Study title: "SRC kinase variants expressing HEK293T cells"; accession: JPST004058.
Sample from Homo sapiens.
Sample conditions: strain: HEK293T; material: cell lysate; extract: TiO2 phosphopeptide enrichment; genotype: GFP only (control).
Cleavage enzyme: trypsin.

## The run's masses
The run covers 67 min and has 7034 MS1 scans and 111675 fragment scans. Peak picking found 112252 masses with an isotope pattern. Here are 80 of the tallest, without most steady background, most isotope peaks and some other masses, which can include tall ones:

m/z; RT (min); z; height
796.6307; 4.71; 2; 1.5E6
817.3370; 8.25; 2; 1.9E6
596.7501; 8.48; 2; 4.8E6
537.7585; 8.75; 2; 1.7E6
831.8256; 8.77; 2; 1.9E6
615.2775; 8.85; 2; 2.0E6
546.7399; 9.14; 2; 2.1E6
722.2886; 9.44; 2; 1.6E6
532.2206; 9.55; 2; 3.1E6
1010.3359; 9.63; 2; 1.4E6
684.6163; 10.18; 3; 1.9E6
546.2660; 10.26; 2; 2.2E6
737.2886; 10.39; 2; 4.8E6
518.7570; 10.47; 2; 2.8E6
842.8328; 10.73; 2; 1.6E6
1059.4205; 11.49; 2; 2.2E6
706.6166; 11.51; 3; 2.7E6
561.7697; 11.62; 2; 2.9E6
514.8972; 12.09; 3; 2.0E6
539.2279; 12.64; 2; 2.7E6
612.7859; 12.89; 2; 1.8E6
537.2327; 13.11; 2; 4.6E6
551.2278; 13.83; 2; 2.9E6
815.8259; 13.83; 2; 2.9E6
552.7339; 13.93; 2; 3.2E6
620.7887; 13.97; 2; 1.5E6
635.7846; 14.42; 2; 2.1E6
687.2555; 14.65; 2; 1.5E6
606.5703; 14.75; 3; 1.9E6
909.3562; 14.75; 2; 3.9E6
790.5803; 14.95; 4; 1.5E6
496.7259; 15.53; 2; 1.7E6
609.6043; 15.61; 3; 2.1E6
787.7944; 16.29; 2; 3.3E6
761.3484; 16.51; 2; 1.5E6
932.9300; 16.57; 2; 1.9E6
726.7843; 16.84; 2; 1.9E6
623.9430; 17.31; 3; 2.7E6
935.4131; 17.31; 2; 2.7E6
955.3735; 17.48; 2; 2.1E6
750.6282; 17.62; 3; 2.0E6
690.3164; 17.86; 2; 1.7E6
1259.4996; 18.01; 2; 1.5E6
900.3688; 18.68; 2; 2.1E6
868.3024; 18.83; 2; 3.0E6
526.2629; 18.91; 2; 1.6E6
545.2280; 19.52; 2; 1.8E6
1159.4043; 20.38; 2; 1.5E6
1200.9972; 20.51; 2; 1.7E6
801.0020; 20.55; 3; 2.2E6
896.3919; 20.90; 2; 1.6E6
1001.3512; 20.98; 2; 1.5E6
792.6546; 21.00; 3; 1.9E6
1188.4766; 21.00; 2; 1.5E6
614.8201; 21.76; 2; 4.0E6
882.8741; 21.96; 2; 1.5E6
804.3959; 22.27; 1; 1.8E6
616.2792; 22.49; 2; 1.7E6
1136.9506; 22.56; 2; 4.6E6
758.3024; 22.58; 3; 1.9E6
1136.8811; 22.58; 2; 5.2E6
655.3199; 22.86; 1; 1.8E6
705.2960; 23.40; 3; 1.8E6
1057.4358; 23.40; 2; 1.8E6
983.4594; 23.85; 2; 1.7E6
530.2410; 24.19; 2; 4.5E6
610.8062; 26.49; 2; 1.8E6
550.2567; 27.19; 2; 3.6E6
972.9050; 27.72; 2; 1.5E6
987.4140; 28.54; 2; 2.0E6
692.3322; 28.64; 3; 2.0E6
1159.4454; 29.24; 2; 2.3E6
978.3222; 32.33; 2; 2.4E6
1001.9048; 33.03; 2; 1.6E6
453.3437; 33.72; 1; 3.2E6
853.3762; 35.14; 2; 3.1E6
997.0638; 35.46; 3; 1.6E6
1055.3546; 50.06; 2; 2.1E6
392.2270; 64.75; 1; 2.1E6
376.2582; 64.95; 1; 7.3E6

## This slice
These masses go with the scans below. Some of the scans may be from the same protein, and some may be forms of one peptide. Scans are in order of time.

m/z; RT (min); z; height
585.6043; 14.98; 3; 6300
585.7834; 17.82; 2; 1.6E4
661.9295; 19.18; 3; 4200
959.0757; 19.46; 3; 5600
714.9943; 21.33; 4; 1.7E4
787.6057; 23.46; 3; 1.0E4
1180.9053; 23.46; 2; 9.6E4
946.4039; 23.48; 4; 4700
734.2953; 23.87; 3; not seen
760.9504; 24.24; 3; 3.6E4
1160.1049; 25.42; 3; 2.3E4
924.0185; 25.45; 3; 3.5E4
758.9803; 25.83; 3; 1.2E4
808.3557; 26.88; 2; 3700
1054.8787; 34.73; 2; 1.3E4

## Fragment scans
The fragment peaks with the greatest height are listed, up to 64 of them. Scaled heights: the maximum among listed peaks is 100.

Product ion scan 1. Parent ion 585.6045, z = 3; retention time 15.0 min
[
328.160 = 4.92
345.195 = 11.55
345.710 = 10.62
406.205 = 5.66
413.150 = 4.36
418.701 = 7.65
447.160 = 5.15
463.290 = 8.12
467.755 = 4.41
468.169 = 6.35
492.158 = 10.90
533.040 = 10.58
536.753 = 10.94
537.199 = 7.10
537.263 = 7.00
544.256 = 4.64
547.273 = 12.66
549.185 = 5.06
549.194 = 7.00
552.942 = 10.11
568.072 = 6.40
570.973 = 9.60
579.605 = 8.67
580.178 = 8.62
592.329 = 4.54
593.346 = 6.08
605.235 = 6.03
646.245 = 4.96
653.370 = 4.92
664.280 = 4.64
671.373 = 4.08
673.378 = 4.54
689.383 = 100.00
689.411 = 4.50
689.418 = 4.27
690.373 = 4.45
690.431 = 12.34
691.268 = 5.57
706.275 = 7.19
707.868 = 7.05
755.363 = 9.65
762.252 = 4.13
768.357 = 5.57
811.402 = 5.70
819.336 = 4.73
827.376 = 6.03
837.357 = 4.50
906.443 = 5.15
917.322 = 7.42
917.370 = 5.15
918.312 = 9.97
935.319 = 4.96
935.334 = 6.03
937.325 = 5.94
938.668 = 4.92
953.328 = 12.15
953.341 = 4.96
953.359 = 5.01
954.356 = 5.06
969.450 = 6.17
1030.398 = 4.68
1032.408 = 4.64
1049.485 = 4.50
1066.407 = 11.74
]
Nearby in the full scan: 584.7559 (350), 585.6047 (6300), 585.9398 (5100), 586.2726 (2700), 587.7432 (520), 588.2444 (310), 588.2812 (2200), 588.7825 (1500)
Match: ENS(ph)RPDSSLPETSKK
Conf.: 60%
Other contenders: ENSRPDS(ph)SLPETSKK 20%; ENSRPDSS(ph)LPETSKK 10%
These differ only in where the modification sits.
Ions assigned, assuming the first: y6 at 689.38, b9 at 1066.41, y6(2+) at 345.20, precursor-98(3+) at 552.94, precursor-18(3+) at 579.61, y4 at 463.29, b8-18(2+) at 468.17, b4-18 at 549.19, b5-18 at 646.25, b8-18 at 935.32, b8 at 953.34, y5 at 592.33, b6-17 at 762.25, y6-18 at 671.37

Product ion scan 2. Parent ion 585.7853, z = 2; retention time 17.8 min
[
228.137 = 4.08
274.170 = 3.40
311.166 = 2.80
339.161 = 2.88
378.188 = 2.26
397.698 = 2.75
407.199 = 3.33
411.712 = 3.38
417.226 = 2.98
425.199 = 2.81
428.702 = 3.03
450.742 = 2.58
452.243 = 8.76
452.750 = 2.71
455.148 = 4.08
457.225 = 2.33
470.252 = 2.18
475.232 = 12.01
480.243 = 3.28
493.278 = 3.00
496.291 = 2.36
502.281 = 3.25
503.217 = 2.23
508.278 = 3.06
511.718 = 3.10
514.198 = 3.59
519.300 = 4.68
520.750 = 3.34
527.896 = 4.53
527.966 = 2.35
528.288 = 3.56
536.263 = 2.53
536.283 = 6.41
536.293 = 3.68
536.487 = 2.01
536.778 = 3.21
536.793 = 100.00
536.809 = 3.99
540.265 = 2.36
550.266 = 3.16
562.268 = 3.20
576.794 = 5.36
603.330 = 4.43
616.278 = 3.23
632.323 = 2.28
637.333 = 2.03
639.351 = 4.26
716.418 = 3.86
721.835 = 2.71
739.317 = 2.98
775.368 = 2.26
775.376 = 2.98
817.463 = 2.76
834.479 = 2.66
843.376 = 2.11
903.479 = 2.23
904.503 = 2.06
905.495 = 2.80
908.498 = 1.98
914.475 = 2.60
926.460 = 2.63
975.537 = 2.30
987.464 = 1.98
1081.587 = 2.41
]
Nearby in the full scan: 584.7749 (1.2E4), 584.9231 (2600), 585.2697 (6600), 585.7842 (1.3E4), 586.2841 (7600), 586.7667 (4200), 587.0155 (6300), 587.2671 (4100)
Match: S(ph)VSTLKPC(cam)AK
Conf.: 98%
Ions assigned: precursor-98(2+) at 536.79, y4 at 475.23, y5 at 603.33, b4 at 455.15, y6 at 716.42, y9(2+) at 502.28, y9-18(2+) at 493.28, b7-18 at 775.38, y7 at 817.46, y8(2+) at 452.75, b9-98 at 926.46, y4-18 at 457.23, b5-98 at 470.25, y8 at 904.50

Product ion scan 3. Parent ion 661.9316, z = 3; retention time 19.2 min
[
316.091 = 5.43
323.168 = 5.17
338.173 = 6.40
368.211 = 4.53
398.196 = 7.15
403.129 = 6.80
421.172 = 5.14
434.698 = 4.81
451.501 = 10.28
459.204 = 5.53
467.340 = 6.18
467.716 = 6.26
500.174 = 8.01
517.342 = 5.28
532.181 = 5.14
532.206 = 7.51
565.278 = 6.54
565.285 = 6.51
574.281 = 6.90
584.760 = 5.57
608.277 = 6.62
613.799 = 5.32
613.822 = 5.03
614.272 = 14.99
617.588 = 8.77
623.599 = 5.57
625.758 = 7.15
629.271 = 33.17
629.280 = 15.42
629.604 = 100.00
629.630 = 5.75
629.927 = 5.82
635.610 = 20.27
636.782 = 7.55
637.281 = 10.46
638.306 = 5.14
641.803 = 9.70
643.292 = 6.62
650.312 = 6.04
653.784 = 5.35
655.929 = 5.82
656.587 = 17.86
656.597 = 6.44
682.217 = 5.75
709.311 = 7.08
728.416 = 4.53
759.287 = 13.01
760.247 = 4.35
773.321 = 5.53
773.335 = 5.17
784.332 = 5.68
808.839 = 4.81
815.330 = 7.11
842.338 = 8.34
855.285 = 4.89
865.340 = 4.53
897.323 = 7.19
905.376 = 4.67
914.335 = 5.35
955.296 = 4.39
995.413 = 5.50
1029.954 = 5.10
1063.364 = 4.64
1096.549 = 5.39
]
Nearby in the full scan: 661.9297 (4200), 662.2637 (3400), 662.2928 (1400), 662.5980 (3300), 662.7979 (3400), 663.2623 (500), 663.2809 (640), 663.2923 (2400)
Match: RDS(ph)EEEFGSERDEYR
Conf.: 45%
Other contenders: RDSEEEFGS(ph)ERDEYR 10%
These differ only in where the modification sits.
Ions assigned, assuming the first: precursor-98(3+) at 629.27, b12(2+) at 759.29, precursor-18(3+) at 655.93, y12(2+) at 773.32, y14(2+) at 914.34, y14-98(2+) at 865.34

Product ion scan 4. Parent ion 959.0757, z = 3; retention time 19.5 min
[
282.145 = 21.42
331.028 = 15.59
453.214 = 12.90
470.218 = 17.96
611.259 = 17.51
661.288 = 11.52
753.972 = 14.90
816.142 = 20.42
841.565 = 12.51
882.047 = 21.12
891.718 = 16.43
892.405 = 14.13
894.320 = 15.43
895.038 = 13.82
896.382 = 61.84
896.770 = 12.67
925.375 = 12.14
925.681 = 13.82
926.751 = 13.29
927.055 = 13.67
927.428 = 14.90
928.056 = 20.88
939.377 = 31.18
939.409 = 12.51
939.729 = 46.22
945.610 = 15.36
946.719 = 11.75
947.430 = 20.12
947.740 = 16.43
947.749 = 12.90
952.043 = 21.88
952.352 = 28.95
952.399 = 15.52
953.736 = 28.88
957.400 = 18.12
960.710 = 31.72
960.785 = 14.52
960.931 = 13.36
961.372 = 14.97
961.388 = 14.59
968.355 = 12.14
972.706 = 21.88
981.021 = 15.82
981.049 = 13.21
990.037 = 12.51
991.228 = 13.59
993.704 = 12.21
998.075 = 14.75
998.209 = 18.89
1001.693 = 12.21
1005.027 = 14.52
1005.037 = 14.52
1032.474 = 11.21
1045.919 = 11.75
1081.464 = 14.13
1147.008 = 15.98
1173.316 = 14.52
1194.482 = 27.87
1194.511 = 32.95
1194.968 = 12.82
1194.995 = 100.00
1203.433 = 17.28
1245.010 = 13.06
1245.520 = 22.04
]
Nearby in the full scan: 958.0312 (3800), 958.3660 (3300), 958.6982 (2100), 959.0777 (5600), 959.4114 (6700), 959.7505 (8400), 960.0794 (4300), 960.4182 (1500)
Match: TSPTTPEASATNSPC(cam)TS(ph)KPAT(ph)PAPSEK
Conf.: 10%
Other contenders: TSPTTPEASATNSPC(cam)TSKPAT(ph)PAPS(ph)EK 10%; TSPTTPEASATNS(ph)PC(cam)TS(ph)KPATPAPSEK 10%; TSPTTPEASATNS(ph)PC(cam)TSKPAT(ph)PAPSEK 10%
These differ only in where the modification sits.
Ions assigned, assuming the first: y25(3+) at 896.38, y22(2+) at 1194.48, y23(2+)+i at 1245.52, b5-18 at 470.22, y20(2+) at 1081.46, y23(2+) at 1245.01, y19(2+) at 1045.92, y20-98(2+) at 1032.47

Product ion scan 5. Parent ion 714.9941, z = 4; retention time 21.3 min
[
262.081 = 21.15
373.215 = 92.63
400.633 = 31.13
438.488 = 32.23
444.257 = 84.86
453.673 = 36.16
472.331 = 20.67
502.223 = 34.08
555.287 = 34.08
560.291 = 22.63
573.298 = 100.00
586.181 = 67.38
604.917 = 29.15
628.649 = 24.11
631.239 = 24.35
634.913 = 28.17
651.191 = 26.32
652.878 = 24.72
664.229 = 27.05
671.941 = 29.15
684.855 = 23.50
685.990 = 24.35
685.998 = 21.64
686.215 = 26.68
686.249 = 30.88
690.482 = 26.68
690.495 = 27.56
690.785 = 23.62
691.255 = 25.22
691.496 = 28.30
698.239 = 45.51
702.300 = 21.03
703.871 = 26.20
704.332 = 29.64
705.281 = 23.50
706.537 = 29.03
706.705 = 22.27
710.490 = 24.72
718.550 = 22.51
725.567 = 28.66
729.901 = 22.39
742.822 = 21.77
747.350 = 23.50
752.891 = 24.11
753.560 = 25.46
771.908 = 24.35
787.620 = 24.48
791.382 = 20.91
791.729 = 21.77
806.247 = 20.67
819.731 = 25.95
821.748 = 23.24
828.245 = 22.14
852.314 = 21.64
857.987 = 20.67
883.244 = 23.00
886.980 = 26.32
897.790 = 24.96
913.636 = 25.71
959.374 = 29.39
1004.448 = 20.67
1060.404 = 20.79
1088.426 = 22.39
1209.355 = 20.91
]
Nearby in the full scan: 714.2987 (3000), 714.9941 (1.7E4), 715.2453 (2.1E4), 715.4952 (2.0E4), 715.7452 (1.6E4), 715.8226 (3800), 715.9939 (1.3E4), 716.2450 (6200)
Match: no peptide assigned

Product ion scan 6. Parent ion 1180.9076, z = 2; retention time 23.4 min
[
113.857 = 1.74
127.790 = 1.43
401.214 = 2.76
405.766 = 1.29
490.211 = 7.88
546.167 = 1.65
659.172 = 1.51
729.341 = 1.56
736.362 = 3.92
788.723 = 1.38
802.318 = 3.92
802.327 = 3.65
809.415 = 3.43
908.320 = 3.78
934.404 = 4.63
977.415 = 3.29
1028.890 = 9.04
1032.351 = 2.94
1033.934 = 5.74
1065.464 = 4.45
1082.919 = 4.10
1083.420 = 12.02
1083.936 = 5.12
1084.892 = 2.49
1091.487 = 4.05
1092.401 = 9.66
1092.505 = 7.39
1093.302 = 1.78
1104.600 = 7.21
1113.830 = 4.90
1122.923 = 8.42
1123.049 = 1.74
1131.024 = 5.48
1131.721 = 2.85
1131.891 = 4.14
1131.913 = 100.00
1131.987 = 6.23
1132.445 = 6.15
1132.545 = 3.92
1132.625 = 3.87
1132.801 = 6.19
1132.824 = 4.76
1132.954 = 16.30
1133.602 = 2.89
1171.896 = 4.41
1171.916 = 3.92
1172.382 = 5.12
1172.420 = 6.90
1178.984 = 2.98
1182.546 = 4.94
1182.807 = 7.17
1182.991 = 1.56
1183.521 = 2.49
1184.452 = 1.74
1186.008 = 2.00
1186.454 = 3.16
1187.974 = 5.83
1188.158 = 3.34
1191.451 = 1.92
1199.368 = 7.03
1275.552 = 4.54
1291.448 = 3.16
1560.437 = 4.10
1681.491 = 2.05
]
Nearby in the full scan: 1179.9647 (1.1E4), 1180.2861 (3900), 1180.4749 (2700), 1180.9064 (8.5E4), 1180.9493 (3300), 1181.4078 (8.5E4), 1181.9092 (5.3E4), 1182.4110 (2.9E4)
Match: LSSSDRYS(ph)DAS(ph)DDSFS(ph)EPR
Conf.: 20%
Other contenders: LSSSDRYS(ph)DAS(ph)DDS(ph)FSEPR 10%; LSSSDRY(ph)SDAS(ph)DDSFS(ph)EPR 5%
These differ only in where the modification sits.
Ions assigned, assuming the first: precursor-98(2+) at 1131.91, b5 at 490.21, y9 at 1199.37, y10-98 at 1172.42, precursor-17(2+) at 1172.38, y8-98 at 934.40, precursor-18(2+) at 1171.90, y6 at 802.32, y8 at 1032.35, y3 at 401.21

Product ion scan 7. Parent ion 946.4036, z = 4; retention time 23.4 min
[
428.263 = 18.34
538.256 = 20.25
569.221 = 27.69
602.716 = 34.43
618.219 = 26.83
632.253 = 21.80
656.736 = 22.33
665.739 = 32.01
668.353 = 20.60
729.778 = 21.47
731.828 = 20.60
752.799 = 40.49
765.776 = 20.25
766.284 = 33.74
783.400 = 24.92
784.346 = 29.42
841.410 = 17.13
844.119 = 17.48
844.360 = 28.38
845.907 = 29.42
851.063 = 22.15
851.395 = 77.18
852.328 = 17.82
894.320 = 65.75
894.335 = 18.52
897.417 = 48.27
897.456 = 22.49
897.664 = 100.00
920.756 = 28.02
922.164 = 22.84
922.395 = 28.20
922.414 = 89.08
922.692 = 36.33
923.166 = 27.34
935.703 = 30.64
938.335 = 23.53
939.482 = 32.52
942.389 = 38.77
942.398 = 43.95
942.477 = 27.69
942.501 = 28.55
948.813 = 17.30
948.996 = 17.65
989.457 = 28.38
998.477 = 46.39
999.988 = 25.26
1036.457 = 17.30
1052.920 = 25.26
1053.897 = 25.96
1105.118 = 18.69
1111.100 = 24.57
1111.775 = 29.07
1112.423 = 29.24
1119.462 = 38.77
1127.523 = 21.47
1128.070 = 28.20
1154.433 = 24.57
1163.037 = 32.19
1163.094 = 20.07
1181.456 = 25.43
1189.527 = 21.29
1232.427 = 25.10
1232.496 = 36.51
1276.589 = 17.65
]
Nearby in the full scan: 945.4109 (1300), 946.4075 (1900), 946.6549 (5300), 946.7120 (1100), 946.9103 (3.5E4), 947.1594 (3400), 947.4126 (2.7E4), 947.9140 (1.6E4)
Match: YVFQS(ph)DEGPEPEAEESDLDSGSVHSASGRPDGPVR
Conf.: 55%
Ions assigned: y20(2+) at 998.48, y23(2+) at 1163.04, y20-18(2+) at 989.46, b10 at 1232.43, y16(2+) at 783.40, y18(2+) at 897.46, y25(3+) at 851.06, y22(2+) at 1127.52, b4 at 538.26, y4 at 428.26

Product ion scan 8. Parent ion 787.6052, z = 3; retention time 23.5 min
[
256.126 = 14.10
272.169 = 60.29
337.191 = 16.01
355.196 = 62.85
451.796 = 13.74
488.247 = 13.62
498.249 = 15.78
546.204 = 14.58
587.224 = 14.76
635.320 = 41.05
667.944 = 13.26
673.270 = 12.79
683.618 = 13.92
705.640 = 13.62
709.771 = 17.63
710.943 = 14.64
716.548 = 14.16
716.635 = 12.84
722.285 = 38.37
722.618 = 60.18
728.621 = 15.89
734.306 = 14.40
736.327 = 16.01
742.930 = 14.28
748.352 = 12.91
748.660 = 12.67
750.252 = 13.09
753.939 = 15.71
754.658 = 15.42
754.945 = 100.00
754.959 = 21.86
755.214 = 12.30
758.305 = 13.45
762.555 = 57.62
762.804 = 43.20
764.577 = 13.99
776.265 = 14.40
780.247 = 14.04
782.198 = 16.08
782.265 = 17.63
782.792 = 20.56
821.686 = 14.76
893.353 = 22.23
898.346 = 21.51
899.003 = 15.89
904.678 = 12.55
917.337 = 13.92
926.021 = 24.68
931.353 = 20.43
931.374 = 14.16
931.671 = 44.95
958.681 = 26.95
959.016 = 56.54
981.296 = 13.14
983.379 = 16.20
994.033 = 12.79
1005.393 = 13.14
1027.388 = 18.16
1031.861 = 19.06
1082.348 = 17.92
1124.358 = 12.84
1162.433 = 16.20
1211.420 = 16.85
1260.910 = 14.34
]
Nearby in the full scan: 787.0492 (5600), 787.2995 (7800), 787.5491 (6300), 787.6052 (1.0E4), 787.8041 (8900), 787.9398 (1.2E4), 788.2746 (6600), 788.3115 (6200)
Match: LSSS(ph)DRYSDAS(ph)DDS(ph)FSEPR
Conf.: 25%
Other contenders: LSSSDRYS(ph)DAS(ph)DDS(ph)FSEPR 20%; LSS(ph)SDRYSDAS(ph)DDS(ph)FSEPR 20%; LSSSDRY(ph)SDAS(ph)DDS(ph)FSEPR 10%
These differ only in where the modification sits.
Ions assigned, assuming the first: precursor-98(3+) at 754.95, y2 at 272.17, y5 at 635.32, y17-98(2+) at 1031.86, b10 at 1162.43, b9(2+) at 546.20, b13(2+) at 780.25, y7 at 917.34, y4 at 488.25, y18(2+) at 1124.36

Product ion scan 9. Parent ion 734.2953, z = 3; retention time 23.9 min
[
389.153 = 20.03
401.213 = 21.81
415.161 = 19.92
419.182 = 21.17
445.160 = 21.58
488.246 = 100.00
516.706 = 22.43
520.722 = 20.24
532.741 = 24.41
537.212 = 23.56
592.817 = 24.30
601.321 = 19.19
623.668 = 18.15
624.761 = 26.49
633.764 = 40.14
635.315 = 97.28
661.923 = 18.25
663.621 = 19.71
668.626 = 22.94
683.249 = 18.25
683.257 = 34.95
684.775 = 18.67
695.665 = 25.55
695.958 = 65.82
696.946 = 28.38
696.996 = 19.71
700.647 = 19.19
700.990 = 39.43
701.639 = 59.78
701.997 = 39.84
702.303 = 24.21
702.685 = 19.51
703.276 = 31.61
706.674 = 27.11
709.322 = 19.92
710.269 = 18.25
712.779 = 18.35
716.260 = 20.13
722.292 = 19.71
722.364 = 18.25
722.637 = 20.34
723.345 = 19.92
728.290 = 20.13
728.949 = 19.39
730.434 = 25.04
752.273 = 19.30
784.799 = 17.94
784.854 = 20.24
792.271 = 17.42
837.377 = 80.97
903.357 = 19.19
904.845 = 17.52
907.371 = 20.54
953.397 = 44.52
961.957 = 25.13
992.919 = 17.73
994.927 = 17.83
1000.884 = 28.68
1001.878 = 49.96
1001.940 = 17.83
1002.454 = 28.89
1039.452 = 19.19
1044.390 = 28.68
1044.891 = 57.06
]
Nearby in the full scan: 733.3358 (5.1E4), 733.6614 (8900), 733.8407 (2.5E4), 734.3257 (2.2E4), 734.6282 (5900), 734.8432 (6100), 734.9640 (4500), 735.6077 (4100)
Match: LSSSDRYS(ph)DASDDSFSEPR
Conf.: 25%
Other contenders: LSS(ph)SDRYSDASDDSFSEPR 20%; LSSS(ph)DRYSDASDDSFSEPR 20%; LSSSDRYSDAS(ph)DDSFSEPR 10%
These differ only in where the modification sits.
Ions assigned, assuming the first: y4 at 488.25, y5 at 635.32, y7 at 837.38, precursor-98(3+) at 701.64, y18(2+)+i at 1044.89, b12-98(2+) at 633.76, y17(2+) at 1000.88, y18(2+) at 1044.39, b10-98(2+) at 532.74, y3 at 401.21, y7(2+) at 419.18, precursor-18(3+) at 728.29, y9 at 1039.45, y15-18(2+) at 904.85

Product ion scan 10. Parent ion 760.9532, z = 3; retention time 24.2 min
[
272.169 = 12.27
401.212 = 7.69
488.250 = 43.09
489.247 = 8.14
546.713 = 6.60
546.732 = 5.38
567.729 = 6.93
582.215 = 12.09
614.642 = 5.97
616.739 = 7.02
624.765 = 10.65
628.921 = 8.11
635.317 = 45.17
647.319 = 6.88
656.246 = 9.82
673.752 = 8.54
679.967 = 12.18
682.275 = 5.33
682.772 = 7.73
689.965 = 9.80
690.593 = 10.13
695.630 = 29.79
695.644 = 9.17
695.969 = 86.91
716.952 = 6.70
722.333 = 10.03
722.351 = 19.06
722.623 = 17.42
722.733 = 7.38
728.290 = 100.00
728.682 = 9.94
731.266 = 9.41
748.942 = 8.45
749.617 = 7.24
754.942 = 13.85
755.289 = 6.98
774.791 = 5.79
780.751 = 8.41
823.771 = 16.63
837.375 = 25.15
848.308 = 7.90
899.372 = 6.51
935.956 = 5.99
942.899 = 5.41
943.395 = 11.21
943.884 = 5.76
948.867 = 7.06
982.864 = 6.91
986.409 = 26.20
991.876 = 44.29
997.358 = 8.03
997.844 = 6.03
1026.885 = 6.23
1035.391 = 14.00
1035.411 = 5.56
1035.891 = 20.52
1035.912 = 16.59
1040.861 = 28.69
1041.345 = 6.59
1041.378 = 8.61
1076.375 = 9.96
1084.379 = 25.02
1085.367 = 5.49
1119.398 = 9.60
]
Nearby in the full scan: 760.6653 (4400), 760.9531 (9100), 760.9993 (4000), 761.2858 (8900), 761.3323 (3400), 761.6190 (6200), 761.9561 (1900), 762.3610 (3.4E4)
Match: LSSSDRYS(ph)DAS(ph)DDSFSEPR
Conf.: 50%
Other contenders: LSSS(ph)DRYSDAS(ph)DDSFSEPR 25%; LSSSDRY(ph)SDAS(ph)DDSFSEPR 10%; LSS(ph)SDRYSDAS(ph)DDSFSEPR 5%
These differ only in where the modification sits.
Ions assigned, assuming the first: precursor-98(3+) at 728.29, y5 at 635.32, y17-98(2+) at 991.88, y4 at 488.25, y17(2+) at 1040.86, y7 at 837.38, y18(2+) at 1084.38, y18-98(2+)+i at 1035.89, y6 at 722.35, b14(2+) at 823.77, y18-98(2+) at 1035.39, precursor-18(3+) at 754.94, y2 at 272.17, y9 at 1119.40, b13-98(2+) at 731.27, b12-98(2+) at 673.75, y16(2+) at 997.36, b15-98(2+) at 848.31, y3 at 401.21, b12(2+) at 722.73, b14-98(2+) at 774.79, y10-98(2+) at 546.73

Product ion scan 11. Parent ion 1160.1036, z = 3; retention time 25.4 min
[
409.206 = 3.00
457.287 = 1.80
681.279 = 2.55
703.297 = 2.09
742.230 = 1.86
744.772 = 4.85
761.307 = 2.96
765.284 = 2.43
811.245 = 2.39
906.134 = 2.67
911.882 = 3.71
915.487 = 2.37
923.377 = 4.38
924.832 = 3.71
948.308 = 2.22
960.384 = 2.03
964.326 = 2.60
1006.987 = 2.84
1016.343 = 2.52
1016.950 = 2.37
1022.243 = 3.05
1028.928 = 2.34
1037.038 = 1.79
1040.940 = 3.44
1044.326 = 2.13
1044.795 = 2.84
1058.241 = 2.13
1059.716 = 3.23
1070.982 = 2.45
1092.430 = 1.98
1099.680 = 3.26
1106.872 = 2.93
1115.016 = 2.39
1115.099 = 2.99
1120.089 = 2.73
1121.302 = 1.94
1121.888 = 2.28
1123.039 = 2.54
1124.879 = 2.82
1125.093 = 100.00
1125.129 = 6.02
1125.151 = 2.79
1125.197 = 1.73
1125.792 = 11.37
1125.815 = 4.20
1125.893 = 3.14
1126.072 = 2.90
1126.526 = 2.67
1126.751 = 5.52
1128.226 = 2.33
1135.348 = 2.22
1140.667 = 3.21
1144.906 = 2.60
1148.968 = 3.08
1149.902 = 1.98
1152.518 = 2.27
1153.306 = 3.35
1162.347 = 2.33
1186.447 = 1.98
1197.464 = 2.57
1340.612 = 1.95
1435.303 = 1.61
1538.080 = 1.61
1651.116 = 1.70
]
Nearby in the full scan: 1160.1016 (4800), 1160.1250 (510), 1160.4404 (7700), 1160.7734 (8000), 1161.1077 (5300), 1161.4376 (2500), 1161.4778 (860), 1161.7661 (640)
Match: unassigned

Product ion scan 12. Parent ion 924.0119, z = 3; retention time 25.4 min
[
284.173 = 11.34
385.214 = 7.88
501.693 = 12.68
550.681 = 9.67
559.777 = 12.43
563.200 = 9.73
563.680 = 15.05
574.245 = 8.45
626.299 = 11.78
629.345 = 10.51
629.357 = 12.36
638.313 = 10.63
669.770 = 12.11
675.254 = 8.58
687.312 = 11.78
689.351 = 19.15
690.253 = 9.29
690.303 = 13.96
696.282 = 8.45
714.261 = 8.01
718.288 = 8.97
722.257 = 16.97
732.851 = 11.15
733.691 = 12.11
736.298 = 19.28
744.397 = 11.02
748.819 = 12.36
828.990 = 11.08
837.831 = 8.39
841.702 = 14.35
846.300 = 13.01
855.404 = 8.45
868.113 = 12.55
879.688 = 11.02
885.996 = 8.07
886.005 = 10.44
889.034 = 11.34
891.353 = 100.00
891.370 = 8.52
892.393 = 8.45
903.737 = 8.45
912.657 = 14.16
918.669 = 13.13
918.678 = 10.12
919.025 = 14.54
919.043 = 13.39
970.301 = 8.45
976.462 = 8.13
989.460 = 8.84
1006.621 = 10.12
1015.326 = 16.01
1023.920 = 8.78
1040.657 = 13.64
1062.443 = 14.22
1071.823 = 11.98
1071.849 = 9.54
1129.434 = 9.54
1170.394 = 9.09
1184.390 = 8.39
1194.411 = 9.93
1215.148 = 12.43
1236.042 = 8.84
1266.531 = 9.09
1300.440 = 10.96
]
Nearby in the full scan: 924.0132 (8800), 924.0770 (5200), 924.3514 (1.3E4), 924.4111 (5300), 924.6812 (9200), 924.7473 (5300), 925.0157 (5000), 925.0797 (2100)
Match: DGDEKT(ph)DEEAEGPYS(ph)DNEMLTHK
Conf.: 80%
Other contenders: DGDEKT(ph)DEEAEGPY(ph)SDNEMLTHK 10%
These differ only in where the modification sits.
Ions assigned, assuming the first: precursor-98(3+) at 891.35, y12(2+) at 736.30, y12-98(2+) at 687.31, y2 at 284.17, y5 at 629.35, b10 at 1170.39, y7-17 at 855.40, b8 at 970.30, b20-18(2+) at 1184.39, y3 at 385.21

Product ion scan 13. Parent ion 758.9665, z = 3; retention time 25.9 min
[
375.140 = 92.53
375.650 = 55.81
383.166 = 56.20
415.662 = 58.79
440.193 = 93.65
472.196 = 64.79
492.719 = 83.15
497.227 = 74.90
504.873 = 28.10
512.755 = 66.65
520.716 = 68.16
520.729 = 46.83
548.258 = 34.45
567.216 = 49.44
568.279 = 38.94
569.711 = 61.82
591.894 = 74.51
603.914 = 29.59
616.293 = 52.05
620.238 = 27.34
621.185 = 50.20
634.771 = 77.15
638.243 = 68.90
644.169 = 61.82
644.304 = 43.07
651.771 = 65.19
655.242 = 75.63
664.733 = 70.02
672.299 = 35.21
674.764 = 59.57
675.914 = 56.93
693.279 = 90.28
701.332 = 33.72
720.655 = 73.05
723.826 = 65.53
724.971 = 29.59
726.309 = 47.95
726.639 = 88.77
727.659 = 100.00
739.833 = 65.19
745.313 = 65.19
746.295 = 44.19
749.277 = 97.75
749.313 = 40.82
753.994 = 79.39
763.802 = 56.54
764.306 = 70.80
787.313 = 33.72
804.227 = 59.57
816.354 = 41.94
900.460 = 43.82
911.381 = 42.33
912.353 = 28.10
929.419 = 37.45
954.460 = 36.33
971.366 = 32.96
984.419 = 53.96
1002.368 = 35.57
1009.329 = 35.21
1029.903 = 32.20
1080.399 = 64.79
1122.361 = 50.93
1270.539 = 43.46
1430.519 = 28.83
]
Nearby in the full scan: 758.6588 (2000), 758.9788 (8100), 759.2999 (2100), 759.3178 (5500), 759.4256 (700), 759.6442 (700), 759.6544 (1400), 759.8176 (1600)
Match: KNDM(ox)DEPPPLDY(ph)GSGEDDGK
Conf.: 85%
Other contenders: KNDM(ox)DEPPPLDYGS(ph)GEDDGK 5%
These differ only in where the modification sits.
Ions assigned, assuming the first: b6 at 749.28, b6(2+) at 375.14, precursor-98(3+)+i at 726.64, b11(2+) at 634.77, y8 at 764.31, b9(2+) at 520.72, b8(2+) at 472.20, y14(2+) at 763.80, y10 at 1122.36, precursor-98(3+) at 726.31, y8-18 at 746.30, b16-18(2+) at 912.35, b5 at 620.24

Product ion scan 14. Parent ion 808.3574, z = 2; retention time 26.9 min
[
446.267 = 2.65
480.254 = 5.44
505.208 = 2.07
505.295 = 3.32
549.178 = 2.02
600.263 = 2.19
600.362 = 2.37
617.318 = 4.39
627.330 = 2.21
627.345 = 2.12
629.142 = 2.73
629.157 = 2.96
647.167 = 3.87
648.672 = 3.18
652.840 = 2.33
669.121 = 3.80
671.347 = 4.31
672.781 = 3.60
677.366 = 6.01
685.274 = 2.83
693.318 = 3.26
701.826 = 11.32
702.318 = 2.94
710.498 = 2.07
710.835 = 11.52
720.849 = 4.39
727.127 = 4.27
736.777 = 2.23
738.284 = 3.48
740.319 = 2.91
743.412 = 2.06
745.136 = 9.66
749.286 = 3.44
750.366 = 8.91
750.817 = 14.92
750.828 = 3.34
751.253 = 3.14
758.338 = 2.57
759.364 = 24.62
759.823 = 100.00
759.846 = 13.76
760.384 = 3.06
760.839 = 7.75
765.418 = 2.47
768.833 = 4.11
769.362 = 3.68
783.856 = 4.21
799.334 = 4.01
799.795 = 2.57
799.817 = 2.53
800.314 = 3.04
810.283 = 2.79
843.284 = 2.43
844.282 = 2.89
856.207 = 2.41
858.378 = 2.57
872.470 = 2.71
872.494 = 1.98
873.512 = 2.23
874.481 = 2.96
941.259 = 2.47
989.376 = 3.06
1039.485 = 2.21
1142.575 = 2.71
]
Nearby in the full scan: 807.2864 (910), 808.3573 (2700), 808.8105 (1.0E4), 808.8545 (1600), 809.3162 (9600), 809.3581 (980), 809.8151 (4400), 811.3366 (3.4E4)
Match: AISAHFDDS(ph)SASSLK
Conf.: 40%
Other contenders: AISAHFDDSS(ph)ASSLK 40%; AISAHFDDSSAS(ph)SLK 5%
These differ only in where the modification sits.
Ions assigned, assuming the first: precursor-98(2+) at 759.36, b5 at 480.25, y12(2+) at 672.78, y5 at 505.30, y9 at 989.38

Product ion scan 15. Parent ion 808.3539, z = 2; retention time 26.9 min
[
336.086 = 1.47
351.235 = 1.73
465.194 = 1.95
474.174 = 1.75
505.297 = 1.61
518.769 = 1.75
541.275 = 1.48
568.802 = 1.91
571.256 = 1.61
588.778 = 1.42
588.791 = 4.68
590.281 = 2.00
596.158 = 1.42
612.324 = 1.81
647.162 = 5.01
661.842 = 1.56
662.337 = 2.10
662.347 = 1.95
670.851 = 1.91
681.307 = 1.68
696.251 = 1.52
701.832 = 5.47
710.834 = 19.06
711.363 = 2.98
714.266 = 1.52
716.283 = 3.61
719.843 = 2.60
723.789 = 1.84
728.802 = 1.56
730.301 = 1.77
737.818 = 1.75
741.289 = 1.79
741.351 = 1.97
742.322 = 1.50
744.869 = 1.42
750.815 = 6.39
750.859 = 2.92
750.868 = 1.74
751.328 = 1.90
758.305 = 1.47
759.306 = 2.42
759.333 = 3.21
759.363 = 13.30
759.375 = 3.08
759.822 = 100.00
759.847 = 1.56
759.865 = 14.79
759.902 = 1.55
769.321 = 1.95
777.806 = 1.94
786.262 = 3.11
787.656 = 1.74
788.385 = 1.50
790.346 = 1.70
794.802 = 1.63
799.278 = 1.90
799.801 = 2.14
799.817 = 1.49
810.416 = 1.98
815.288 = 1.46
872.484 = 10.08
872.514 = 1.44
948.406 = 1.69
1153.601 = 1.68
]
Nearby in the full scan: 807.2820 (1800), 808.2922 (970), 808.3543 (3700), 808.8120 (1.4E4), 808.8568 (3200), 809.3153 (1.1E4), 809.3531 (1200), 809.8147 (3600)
Match: AISAHFDDS(ph)SASSLK
Conf.: 25%
Other contenders: AISAHFDDSS(ph)ASSLK 25%
These differ only in where the modification sits.
Ions assigned, assuming the first: precursor-98(2+) at 759.36, y13(2+) at 716.28, y7 at 759.33, y5 at 505.30

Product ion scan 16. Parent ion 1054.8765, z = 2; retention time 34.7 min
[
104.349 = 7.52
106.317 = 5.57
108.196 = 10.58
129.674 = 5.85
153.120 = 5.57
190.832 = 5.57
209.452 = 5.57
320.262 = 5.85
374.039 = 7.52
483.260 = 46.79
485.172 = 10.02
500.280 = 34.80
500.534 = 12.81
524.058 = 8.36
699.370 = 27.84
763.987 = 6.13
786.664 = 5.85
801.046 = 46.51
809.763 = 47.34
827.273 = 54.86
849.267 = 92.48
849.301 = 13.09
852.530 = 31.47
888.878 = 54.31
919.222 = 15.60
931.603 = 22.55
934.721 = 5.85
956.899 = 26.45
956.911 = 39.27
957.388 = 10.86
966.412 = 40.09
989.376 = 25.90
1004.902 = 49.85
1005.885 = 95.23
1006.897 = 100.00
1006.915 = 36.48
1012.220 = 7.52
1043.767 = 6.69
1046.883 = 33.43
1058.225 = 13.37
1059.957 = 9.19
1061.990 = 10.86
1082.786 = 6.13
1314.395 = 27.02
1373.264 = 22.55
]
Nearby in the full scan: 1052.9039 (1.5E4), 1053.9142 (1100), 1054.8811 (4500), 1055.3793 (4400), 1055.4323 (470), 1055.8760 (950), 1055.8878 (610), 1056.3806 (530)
Match: unknown

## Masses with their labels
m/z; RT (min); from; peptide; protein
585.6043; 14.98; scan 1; ENS(ph)RPDSSLPETSKK (site uncertain); XRCC4
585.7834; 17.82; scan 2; S(ph)VSTLKPC(cam)AK; MON2
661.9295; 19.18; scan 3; RDS(ph)EEEFGSERDEYR (only a guess); CHD3, if the peptide is right
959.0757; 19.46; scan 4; TSPTTPEASATNSPC(cam)TS(ph)KPAT(ph)PAPSEK (only a guess); CHD3, if the peptide is right
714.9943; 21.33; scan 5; unassigned; -
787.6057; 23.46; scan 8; LSSS(ph)DRYSDAS(ph)DDS(ph)FSEPR (only a guess); CTPS2, if the peptide is right
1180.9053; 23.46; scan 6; LSSSDRYS(ph)DAS(ph)DDSFS(ph)EPR (only a guess); CTPS2, if the peptide is right
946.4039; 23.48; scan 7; YVFQS(ph)DEGPEPEAEESDLDSGSVHSASGRPDGPVR (uncertain); CHD3, if the peptide is right
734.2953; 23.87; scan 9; LSSSDRYS(ph)DASDDSFSEPR (only a guess); CTPS2, if the peptide is right
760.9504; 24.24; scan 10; LSSSDRYS(ph)DAS(ph)DDSFSEPR (site uncertain); CTPS2
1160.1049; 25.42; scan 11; unassigned; -
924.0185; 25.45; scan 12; DGDEKT(ph)DEEAEGPYS(ph)DNEMLTHK (site uncertain); REEP3
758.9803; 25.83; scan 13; KNDM(ox)DEPPPLDY(ph)GSGEDDGK (site uncertain); CHD3
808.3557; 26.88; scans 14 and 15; AISAHFDDS(ph)SASSLK (site uncertain); MACROH2A2
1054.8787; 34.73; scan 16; unassigned; -